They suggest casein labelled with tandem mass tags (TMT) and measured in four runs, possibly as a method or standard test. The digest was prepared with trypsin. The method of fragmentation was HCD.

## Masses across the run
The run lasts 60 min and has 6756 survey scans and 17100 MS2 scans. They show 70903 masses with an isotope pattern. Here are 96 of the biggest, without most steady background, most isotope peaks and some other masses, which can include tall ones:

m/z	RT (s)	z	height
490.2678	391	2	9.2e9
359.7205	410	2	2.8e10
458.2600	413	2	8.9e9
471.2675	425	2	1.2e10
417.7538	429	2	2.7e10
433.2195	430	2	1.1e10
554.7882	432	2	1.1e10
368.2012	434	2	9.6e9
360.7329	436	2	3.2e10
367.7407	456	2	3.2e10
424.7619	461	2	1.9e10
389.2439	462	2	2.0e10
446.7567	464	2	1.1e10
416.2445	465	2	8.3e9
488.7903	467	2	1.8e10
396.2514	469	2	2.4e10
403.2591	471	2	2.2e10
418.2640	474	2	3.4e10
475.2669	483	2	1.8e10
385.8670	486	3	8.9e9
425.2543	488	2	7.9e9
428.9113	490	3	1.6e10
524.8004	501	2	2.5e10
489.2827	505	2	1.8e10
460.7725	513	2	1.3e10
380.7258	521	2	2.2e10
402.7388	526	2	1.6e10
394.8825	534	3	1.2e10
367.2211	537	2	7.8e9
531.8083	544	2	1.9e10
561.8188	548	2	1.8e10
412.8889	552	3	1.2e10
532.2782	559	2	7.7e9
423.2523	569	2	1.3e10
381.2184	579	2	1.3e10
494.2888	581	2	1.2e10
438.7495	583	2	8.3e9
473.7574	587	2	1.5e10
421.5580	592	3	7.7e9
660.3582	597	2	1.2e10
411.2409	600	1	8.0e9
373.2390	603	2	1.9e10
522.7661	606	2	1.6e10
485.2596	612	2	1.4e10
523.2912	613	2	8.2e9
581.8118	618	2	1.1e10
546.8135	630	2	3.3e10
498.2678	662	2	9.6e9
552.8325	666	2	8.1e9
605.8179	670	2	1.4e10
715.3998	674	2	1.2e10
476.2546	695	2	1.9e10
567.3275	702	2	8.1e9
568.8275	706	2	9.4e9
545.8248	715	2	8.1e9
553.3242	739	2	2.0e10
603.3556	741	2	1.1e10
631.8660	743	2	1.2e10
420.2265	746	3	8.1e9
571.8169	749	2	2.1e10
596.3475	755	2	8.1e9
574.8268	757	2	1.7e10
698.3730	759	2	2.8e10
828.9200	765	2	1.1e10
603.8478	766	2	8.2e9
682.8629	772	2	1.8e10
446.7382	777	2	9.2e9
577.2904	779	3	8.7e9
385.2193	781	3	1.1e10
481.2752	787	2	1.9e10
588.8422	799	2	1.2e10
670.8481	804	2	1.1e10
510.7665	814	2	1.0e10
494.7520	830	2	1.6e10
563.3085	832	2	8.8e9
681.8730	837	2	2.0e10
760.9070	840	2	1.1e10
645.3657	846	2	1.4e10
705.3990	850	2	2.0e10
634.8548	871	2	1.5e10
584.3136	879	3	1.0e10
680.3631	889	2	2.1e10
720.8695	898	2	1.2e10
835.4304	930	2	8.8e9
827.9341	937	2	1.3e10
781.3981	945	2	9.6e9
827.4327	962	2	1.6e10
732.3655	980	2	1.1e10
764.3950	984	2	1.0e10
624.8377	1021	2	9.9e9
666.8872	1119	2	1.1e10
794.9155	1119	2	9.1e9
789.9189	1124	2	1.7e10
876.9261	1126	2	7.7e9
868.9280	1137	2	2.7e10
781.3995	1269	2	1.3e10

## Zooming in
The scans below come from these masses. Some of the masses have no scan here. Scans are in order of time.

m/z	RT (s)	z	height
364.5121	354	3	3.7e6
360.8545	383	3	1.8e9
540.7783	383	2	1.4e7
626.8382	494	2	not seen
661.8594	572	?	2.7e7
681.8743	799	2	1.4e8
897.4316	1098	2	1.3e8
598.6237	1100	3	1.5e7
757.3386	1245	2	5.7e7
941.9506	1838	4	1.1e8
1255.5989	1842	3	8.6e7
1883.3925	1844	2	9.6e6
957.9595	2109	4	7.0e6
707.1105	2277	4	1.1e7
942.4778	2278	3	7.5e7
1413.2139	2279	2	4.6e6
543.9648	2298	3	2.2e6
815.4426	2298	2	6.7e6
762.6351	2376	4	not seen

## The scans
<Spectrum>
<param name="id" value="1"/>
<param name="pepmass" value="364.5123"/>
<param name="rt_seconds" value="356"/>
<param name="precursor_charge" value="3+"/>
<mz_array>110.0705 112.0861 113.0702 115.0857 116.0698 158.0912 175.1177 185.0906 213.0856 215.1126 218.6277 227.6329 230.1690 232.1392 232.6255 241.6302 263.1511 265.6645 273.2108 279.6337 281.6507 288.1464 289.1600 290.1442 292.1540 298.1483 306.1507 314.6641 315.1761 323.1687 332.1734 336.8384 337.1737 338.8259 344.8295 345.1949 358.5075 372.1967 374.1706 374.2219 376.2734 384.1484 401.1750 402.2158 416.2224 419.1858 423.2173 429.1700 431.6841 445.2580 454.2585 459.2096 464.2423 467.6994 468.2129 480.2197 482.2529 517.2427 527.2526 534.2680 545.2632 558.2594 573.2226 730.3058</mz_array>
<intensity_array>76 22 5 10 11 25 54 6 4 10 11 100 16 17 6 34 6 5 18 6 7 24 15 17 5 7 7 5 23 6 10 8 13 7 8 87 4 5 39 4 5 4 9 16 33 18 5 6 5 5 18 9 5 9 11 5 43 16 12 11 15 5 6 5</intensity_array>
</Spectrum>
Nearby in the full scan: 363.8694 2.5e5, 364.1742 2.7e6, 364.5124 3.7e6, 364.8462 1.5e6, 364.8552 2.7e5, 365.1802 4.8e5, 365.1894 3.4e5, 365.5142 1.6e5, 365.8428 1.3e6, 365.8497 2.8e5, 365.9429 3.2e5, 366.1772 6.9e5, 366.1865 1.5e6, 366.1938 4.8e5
Shortlist:
1) (+229.16)-DGDREDR: 0.99
Peak labels:
112.0861  imm. R-NH3
158.0912  y1-NH3
175.1177  y1
230.1690  cleaved tag
279.6337  y4-NH3^2+
288.1464  y4^2+
290.1442  y2
337.1737  b4^2+
345.1949  b1
358.5075  prec-H2O^3+
374.1706  y6^2+
374.2219  a2
401.1750  y3-H2O
402.2158  b2
419.1858  y3
459.2096  b6^2+
517.2427  b3
558.2594  y4-NH3
730.3058  y6-NH3

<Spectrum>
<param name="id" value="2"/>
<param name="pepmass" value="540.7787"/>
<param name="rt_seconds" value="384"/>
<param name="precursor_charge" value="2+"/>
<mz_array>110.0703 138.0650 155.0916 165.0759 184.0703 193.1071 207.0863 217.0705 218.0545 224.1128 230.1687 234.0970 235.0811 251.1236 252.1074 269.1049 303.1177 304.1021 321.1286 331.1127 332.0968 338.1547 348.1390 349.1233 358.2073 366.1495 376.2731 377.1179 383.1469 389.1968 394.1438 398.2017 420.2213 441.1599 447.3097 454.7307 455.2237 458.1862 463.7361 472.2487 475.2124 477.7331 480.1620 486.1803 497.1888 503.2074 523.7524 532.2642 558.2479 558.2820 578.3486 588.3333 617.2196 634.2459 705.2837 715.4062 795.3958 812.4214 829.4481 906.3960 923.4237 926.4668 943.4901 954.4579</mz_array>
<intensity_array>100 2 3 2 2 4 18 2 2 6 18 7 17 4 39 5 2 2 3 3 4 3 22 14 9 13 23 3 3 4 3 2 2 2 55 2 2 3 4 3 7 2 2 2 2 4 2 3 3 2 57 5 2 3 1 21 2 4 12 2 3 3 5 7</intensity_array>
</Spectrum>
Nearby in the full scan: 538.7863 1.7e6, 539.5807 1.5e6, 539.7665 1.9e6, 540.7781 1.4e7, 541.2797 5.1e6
Shortlist:
1) HNNHMAK(+229.16): 0.99
Peak labels:
110.0703  imm. H
224.1128  a2
230.1687  cleaved tag
234.0970  b2-H2O
235.0811  b2-NH3
252.1074  b2
269.1049  int HM
338.1547  a3
348.1390  b3-H2O
349.1233  b3-NH3
358.2073  y4^2+
366.1495  b3
376.2731  y1
383.1469  int NHM
447.3097  y2
463.7361  y6-NH3^2+
472.2487  y6^2+
475.2124  a4
486.1803  b4-NH3
497.1888  int NNHM
503.2074  b4
532.2642  prec-NH3^2+
578.3486  y3
617.2196  b5-NH3
634.2459  b5
705.2837  b6
715.4062  y4
812.4214  y5-NH3
829.4481  y5
926.4668  y6-NH3
943.4901  y6

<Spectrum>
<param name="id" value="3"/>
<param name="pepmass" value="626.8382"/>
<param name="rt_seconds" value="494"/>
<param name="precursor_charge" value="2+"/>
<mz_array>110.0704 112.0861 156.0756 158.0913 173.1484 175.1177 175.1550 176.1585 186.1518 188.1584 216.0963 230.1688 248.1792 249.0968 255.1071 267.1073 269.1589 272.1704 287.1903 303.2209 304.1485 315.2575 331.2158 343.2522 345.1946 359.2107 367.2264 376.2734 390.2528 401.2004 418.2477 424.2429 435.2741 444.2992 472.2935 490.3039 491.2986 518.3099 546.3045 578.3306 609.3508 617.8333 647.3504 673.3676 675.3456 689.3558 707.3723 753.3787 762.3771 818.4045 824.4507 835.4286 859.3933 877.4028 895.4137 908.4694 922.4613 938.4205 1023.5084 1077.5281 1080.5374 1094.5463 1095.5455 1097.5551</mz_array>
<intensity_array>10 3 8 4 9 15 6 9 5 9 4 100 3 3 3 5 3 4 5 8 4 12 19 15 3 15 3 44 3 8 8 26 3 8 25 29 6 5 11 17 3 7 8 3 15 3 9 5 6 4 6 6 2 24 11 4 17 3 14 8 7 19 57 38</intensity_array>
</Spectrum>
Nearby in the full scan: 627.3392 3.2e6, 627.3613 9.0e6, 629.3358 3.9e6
Shortlist:
1) (+229.16)-TSQESDK(+229.16): 0.99
Peak labels:
230.1688  cleaved tag
303.2209  a1
331.2158  b1
376.2734  y1
390.2528  a2
418.2477  b2
491.2986  y2
518.3099  a3
546.3045  b3
578.3306  y3
617.8333  prec-H2O^2+
647.3504  a4
675.3456  b4
689.3558  y4-H2O
707.3723  y4
762.3771  b5
818.4045  y5-NH3
835.4286  y5
859.3933  b6-H2O
877.4028  b6
922.4613  y6

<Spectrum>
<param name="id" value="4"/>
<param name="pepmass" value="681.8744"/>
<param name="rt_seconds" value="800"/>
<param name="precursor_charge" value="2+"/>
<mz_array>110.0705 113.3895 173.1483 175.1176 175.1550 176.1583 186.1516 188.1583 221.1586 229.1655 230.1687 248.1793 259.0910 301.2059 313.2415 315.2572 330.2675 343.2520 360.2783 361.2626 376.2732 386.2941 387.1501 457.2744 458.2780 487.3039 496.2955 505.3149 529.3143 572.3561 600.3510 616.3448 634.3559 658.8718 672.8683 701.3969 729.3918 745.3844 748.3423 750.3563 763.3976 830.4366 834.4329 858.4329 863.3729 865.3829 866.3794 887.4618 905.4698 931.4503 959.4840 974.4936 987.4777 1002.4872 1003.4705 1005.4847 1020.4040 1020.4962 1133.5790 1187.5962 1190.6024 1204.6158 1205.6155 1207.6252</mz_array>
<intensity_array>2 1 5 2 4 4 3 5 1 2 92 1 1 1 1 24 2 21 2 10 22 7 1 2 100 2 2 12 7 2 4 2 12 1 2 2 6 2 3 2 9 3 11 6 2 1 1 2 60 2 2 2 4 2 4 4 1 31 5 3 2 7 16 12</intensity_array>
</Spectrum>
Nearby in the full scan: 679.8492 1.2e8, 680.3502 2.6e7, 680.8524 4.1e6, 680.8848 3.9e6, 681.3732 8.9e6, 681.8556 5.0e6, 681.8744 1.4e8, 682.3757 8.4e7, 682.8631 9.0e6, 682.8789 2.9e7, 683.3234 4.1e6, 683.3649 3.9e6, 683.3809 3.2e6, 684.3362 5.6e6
Shortlist:
1) (+229.16)-IDAAEEEK(+229.16): 0.99
Peak labels:
230.1687  cleaved tag
259.0910  int EE
315.2572  a1
343.2520  b1
376.2732  y1
387.1501  int DAAE
458.2780  b2
487.3039  y2-H2O
505.3149  y2
529.3143  b3
572.3561  a4
600.3510  b4
616.3448  y3-H2O
634.3559  y3
672.8683  prec-H2O^2+
701.3969  a5
729.3918  b5
745.3844  y4-H2O
763.3976  y4
830.4366  a6
834.4329  y5
858.4329  b6
887.4618  y6-H2O
905.4698  y6
959.4840  a7
987.4777  b7
1002.4872  y7-H2O
1003.4705  y7-NH3
1020.4962  y7

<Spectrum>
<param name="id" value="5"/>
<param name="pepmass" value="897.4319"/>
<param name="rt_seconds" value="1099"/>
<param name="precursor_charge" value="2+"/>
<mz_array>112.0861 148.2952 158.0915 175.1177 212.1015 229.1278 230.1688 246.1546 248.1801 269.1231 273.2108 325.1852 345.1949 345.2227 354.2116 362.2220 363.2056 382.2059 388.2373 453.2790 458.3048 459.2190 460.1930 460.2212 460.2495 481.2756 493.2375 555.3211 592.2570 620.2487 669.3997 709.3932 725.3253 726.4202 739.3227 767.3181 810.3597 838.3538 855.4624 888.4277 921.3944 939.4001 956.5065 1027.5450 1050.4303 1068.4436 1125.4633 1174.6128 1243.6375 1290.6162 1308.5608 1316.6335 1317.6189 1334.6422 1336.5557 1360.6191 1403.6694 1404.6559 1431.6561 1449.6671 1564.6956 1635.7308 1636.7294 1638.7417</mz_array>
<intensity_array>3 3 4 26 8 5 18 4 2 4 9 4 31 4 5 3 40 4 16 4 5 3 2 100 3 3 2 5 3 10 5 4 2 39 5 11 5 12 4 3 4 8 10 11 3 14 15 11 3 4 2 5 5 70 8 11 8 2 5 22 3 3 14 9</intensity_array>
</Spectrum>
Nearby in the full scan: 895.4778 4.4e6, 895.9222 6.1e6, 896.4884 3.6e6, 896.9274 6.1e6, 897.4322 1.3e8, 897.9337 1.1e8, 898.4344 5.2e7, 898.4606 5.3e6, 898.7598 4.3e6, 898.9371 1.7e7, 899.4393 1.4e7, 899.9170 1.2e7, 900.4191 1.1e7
Shortlist:
1) (+229.16)-DN(+0.98)C(+57.02)FATEGPNLVAR: 0.99
Peak labels:
112.0861  imm. R-NH3
158.0915  y1-NH3
175.1177  y1
212.1015  int PN
229.1278  y2-NH3
230.1688  cleaved tag
246.1546  y2
269.1231  int GPN
325.1852  int PNL
345.1949  b1
345.2227  y3
382.2059  int GPNL
458.3048  y4
460.2212  b2
555.3211  y5-NH3
592.2570  a3
620.2487  b3
669.3997  y6
709.3932  y7-NH3
726.4202  y7
739.3227  a4
767.3181  b4
810.3597  a5
838.3538  b5
855.4624  y8
888.4277  prec-H2O^2+
921.3944  b6-H2O
939.4001  b6
956.5065  y9
1027.5450  y10
1050.4303  b7-H2O
1068.4436  b7
1125.4633  b8
1174.6128  y11
1308.5608  a10
1316.6335  y12-H2O
1317.6189  y12-NH3
1334.6422  y12
1336.5557  b10

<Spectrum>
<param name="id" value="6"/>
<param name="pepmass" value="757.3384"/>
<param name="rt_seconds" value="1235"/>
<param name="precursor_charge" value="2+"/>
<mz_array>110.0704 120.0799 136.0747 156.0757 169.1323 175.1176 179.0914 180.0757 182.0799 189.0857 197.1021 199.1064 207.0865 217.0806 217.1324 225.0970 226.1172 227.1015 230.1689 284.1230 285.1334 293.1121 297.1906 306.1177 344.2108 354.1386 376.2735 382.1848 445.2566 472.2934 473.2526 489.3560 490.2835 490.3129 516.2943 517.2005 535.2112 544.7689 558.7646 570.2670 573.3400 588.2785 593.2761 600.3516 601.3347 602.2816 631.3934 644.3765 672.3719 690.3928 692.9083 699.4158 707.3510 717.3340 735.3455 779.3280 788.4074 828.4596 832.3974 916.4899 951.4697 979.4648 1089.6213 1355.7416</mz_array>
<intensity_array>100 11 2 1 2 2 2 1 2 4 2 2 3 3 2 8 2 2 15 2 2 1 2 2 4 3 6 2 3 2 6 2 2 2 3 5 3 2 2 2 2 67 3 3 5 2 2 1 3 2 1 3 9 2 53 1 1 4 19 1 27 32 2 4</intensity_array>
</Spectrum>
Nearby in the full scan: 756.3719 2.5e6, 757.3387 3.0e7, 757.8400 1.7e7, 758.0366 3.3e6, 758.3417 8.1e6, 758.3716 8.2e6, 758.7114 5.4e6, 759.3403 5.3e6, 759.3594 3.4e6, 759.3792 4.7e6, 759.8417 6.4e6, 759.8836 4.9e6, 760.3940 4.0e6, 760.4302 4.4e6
Shortlist:
1) (+229.16)-NEDFPFHSEY: 0.99
Peak labels:
110.0704  imm. H
120.0799  imm. F
136.0747  imm. Y
182.0799  y1
189.0857  int SE-CO
197.1021  int HS-CO
207.0865  int HS-H2O
217.0806  int SE
225.0970  int HS
230.1689  cleaved tag
285.1334  int FH
293.1121  y2-H2O
344.2108  b1
354.1386  int HSE
382.1848  int PFH
445.2566  a2
473.2526  b2
517.2005  y4-H2O
535.2112  y4
558.7646  b7^2+
570.2670  b3-H2O
588.2785  b3
593.2761  b8-H2O^2+
602.2816  b8^2+
707.3510  a4
717.3340  b4-H2O
735.3455  b4
779.3280  y6
832.3974  b5
951.4697  a6
979.4648  b6
Likely co-fragmented peptide: (+229.16)-QLEVEPEGLEPEAENK(+229.16) [z=3] - y1 376.2735, y2 490.3129, b3 600.3516, y4 690.3928, b4 699.4158, b5 828.4596, y6 916.4899

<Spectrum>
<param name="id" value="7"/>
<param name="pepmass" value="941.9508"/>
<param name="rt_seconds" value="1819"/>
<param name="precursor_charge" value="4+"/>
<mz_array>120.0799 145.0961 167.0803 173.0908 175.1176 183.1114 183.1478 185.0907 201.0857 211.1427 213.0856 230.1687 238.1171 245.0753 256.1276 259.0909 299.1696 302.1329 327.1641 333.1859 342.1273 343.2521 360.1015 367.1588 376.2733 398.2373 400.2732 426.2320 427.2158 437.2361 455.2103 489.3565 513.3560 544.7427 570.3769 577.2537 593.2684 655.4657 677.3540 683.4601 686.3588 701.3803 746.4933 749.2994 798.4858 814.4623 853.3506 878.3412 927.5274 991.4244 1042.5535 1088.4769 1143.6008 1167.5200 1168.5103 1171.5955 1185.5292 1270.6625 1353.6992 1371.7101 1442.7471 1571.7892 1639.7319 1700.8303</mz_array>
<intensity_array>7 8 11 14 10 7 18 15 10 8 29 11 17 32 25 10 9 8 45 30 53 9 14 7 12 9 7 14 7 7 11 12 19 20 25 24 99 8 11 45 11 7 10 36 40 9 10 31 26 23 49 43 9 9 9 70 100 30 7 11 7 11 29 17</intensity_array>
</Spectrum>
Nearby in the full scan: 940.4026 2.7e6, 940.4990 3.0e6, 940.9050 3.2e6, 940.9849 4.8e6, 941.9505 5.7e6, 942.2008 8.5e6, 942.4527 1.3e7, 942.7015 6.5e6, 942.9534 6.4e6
Shortlist:
1) (+229.16)-LGLGIDEDEVTAEEPSAAVPDEIPPLEGDEDASR: 0.99
Peak labels:
145.0961  int TA-CO
167.0803  int PS-H2O
173.0908  int TA
175.1176  y1
183.1478  int IP-CO
185.0907  int PS
201.0857  int AE
211.1427  int IP
213.0856  int PD
230.1687  cleaved tag
238.1171  int PSA-H2O
245.0753  int DE
256.1276  int PSA
259.0909  int EE
302.1329  int TAE
327.1641  int PSAA
333.1859  y3
342.1273  int PDE
343.2521  b1
360.1015  int DED
400.2732  b2
426.2320  int PSAAV
437.2361  int EIPP
455.2103  int PDEI
513.3560  b3
544.7427  y10^2+
570.3769  b4
577.2537  y5
593.2684  y11^2+
655.4657  a5
683.4601  b5
749.2994  y7
798.4858  b6
878.3412  y8
927.5274  b7
991.4244  y9
1042.5535  b8
1088.4769  y10
1143.6008  a9
1167.5200  y11-H2O
1168.5103  y11-NH3
1171.5955  b9
1185.5292  y11
1270.6625  b10
1353.6992  b11-H2O
1371.7101  b11
1442.7471  b12
1571.7892  b13
1639.7319  y15
1700.8303  b14

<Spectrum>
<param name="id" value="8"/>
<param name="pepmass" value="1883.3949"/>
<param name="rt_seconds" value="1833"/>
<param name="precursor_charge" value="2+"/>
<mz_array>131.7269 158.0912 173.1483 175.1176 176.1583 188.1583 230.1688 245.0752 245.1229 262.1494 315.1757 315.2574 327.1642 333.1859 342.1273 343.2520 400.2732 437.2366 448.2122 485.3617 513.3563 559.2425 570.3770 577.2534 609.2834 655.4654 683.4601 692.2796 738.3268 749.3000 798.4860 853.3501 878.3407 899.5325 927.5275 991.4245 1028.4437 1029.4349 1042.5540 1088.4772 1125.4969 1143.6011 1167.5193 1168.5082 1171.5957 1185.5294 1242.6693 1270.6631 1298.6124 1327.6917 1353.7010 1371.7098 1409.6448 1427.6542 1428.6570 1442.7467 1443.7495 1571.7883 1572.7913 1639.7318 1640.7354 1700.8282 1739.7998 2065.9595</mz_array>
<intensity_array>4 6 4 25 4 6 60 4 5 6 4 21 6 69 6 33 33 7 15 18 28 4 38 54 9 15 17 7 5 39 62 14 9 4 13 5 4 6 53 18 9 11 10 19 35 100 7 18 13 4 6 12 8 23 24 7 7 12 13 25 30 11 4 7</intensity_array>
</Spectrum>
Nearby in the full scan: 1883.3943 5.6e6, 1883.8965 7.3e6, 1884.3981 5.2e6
Shortlist:
1) (+229.16)-LGLGIDEDEVTAEEPSAAVPDEIPPLEGDEDASR at M+1: 0.99
Peak labels:
158.0912  y1-NH3
175.1176  y1
230.1688  cleaved tag
245.0752  int DE
245.1229  y2-NH3
262.1494  y2
315.1757  y3-H2O
315.2574  a1
327.1642  int PSAA
333.1859  y3
342.1273  int PDE
343.2520  b1
400.2732  b2
437.2366  int EIPP
448.2122  y4
485.3617  a3
513.3563  b3
559.2425  y5-H2O
570.3770  b4
577.2534  y5
609.2834  int PPLEGD
655.4654  a5
683.4601  b5
692.2796  y6
749.3000  y7
798.4860  b6
878.3407  y8
899.5325  a7
927.5275  b7
991.4245  y9
1042.5540  b8
1088.4772  y10
1143.6011  a9
1167.5193  y11-H2O
1168.5082  y11-NH3
1171.5957  b9
1185.5294  y11
1242.6693  a10
1270.6631  b10
1298.6124  y12
1353.7010  b11-H2O
1371.7098  b11
1409.6448  y13-H2O
1427.6542  y13
1428.6570  y13 isotope
1442.7467  b12
1443.7495  b12 isotope
1571.7883  b13
1572.7913  b13 isotope
1639.7318  y15
1640.7354  y15 isotope
1700.8282  b14

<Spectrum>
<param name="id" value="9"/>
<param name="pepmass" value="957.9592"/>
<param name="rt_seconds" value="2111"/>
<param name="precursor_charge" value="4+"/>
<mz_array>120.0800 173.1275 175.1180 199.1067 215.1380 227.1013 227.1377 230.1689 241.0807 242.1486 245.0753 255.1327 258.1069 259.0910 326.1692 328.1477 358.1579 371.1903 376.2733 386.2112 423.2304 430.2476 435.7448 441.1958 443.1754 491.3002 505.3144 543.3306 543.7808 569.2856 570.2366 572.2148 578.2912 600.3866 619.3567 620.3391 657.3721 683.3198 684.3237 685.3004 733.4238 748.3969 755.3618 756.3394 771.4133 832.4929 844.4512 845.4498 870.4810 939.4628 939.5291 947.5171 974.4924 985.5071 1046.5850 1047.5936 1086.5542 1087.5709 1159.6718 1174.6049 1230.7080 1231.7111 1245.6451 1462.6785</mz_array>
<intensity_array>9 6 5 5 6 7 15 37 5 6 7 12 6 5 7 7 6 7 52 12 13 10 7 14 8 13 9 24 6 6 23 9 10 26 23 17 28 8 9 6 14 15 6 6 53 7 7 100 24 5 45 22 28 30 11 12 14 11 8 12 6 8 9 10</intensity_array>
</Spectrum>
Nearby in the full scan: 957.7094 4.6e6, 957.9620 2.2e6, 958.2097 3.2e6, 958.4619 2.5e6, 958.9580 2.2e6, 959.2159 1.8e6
Shortlist:
1) (+229.16)-EAINNVDTSSSDFTILQEMEEASLEPENEK(+229.16) at M+1: 0.98
Peak labels:
120.0800  imm. F
199.1067  int EP-CO
215.1380  int TI
227.1013  int EP
230.1689  cleaved tag
241.0807  int EE-H2O
242.1486  int LQ
258.1069  int QE
259.0910  int EE
371.1903  int LQE
376.2733  y1
423.2304  y5^2+
430.2476  b2
505.3144  y2
543.3306  b3
619.3567  y3
657.3721  b4
748.3969  y4
771.4133  b5
845.4498  y5
870.4810  b6
974.4924  y6
985.5071  b7
1086.5542  b8
1087.5709  y7
1174.6049  y8
1245.6451  y9
1462.6785  b12

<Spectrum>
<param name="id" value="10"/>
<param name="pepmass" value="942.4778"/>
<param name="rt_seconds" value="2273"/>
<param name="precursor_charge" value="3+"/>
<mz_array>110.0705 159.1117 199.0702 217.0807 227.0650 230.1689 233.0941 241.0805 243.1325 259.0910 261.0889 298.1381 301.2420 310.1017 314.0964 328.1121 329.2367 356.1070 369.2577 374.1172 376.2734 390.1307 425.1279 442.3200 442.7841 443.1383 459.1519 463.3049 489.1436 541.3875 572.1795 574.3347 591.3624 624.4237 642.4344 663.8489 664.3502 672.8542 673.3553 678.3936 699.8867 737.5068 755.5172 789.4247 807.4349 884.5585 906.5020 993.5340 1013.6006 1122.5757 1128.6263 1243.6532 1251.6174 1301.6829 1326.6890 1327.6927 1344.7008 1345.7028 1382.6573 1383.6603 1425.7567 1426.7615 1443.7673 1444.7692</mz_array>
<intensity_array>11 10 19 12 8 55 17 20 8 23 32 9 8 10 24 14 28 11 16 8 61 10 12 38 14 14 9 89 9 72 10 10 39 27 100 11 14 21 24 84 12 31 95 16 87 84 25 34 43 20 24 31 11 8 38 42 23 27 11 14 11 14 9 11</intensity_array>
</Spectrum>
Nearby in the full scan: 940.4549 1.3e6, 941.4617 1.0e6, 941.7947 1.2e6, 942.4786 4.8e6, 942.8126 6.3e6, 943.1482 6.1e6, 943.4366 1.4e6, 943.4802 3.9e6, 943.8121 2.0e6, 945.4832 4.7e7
Shortlist:
1) (+229.16)-VLVTIEEDDTVMEESVESQSK(+229.16): 0.99
Peak labels:
199.0702  int DT-H2O
217.0807  int DT
230.1689  cleaved tag
233.0941  int ME-CO
241.0805  int EE-H2O
243.1325  int IE
259.0910  int EE
261.0889  int ME
301.2420  a1
329.2367  b1
356.1070  int EED-H2O
374.1172  int EED
376.2734  y1
390.1307  int MEE
442.3200  b2
463.3049  y2
489.1436  int EEDD
541.3875  b3
574.3347  y3-NH3
591.3624  y3
624.4237  b4-H2O
642.4344  b4
678.3936  y4
737.5068  b5-H2O
755.5172  b5
789.4247  y5-H2O
807.4349  y5
884.5585  b6
906.5020  y6
993.5340  y7
1013.6006  b7
1122.5757  y8
1128.6263  b8
1243.6532  b9
1251.6174  y9
1326.6890  b10-H2O
1327.6927  b10-H2O isotope
1344.7008  b10
1345.7028  b10 isotope
1382.6573  y10
1383.6603  y10 isotope
1425.7567  b11-H2O
1426.7615  b11-H2O isotope
1443.7673  b11
1444.7692  b11 isotope

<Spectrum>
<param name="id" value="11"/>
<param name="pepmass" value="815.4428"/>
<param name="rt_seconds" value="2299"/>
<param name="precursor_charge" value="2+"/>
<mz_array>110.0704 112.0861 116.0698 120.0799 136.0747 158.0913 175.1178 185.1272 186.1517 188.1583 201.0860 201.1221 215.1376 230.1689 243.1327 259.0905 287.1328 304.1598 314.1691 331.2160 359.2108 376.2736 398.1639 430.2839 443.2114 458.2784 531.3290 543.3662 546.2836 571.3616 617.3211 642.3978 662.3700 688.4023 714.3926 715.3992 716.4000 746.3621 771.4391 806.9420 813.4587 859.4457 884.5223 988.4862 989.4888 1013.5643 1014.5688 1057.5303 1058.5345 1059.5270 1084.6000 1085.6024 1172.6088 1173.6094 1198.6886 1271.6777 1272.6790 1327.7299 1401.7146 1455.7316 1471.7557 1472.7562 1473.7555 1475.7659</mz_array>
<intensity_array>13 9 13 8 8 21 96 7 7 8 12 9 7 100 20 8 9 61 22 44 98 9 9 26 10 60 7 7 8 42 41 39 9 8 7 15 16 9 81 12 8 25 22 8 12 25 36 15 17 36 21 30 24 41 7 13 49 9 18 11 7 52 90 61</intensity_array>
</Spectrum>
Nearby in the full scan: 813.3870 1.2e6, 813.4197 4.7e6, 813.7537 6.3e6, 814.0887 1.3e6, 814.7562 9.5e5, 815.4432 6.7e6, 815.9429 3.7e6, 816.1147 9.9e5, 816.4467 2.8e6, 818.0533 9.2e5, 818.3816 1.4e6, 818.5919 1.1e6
Shortlist:
1) (+229.16)-EVLAELEALEER: 0.99
Peak labels:
112.0861  imm. R-NH3
158.0913  y1-NH3
175.1178  y1
185.1272  int LA
201.0860  int AE
215.1376  int EL-CO
230.1689  cleaved tag
243.1327  int EL
259.0905  int EE
287.1328  y2-NH3
304.1598  y2
314.1691  int LAE
331.2160  a1
359.2108  b1
430.2839  a2
443.2114  int AELE
458.2784  b2
543.3662  a3
546.2836  y4
571.3616  b3
617.3211  y5
642.3978  b4
746.3621  y6
771.4391  b5
859.4457  y7
884.5223  b6
988.4862  y8
1013.5643  b7
1059.5270  y9
1084.6000  b8
1172.6088  y10
1271.6777  y11

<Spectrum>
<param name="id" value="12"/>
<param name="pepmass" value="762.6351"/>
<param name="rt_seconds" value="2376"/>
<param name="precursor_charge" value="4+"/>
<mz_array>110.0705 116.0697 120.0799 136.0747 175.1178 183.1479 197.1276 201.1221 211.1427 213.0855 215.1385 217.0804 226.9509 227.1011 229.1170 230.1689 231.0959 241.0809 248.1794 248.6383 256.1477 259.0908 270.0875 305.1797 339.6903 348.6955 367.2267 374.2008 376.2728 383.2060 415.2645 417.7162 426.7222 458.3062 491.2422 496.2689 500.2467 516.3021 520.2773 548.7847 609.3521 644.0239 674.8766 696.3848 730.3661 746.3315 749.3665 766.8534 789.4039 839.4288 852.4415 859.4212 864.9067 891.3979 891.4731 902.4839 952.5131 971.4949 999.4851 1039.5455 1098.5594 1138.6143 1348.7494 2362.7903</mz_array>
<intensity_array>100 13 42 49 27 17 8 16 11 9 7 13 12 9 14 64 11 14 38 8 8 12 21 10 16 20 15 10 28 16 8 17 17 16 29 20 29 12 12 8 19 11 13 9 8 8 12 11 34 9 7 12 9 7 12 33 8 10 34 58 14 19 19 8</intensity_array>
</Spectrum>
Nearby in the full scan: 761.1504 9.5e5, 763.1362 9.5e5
Shortlist:
1) (+229.16)-HELSSSEVVEEEDPLVHLSEDVIAR: 0.99
Peak labels:
110.0705  imm. H
175.1178  y1
183.1479  int PL-CO
201.1221  int LS
211.1427  int PL
213.0855  int DP
217.0804  int SE
229.1170  int EV
230.1689  cleaved tag
231.0959  int EE-CO
241.0809  int EE-H2O
248.6383  b2^2+
259.0908  int EE
305.1797  b3^2+
339.6903  b4-H2O^2+
348.6955  b4^2+
367.2267  b1
383.2060  b5-H2O^2+
426.7222  b6-H2O^2+
458.3062  y4
491.2422  b7-H2O^2+
496.2689  b2
500.2467  b7^2+
520.2773  y9^2+
609.3521  b3
674.8766  y12^2+
696.3848  b4
789.4039  y7
852.4415  b6-H2O
902.4839  y8
971.4949  a7
999.4851  b7
1039.5455  y9
1098.5594  b8
1138.6143  y10
1348.7494  y12

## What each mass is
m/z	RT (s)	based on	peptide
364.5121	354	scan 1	(+229.16)-DGDREDR
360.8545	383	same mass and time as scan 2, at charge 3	HNNHMAK(+229.16)
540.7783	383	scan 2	HNNHMAK(+229.16)
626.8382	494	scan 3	(+229.16)-TSQESDK(+229.16)
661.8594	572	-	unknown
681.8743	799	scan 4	(+229.16)-IDAAEEEK(+229.16)
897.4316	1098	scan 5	(+229.16)-DN(+0.98)C(+57.02)FATEGPNLVAR
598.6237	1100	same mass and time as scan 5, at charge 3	(+229.16)-DN(+0.98)C(+57.02)FATEGPNLVAR
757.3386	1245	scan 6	(+229.16)-NEDFPFHSEY
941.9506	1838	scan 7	(+229.16)-LGLGIDEDEVTAEEPSAAVPDEIPPLEGDEDASR
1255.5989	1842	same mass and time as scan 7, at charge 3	(+229.16)-LGLGIDEDEVTAEEPSAAVPDEIPPLEGDEDASR
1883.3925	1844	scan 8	(+229.16)-LGLGIDEDEVTAEEPSAAVPDEIPPLEGDEDASR at M+1
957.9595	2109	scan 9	(+229.16)-EAINNVDTSSSDFTILQEMEEASLEPENEK(+229.16) at M+1
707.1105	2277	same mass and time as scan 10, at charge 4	(+229.16)-VLVTIEEDDTVMEESVESQSK(+229.16)
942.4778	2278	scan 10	(+229.16)-VLVTIEEDDTVMEESVESQSK(+229.16)
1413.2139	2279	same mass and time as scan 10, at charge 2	(+229.16)-VLVTIEEDDTVMEESVESQSK(+229.16)
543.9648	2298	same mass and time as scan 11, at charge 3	(+229.16)-EVLAELEALEER
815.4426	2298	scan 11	(+229.16)-EVLAELEALEER
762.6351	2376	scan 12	(+229.16)-HELSSSEVVEEEDPLVHLSEDVIAR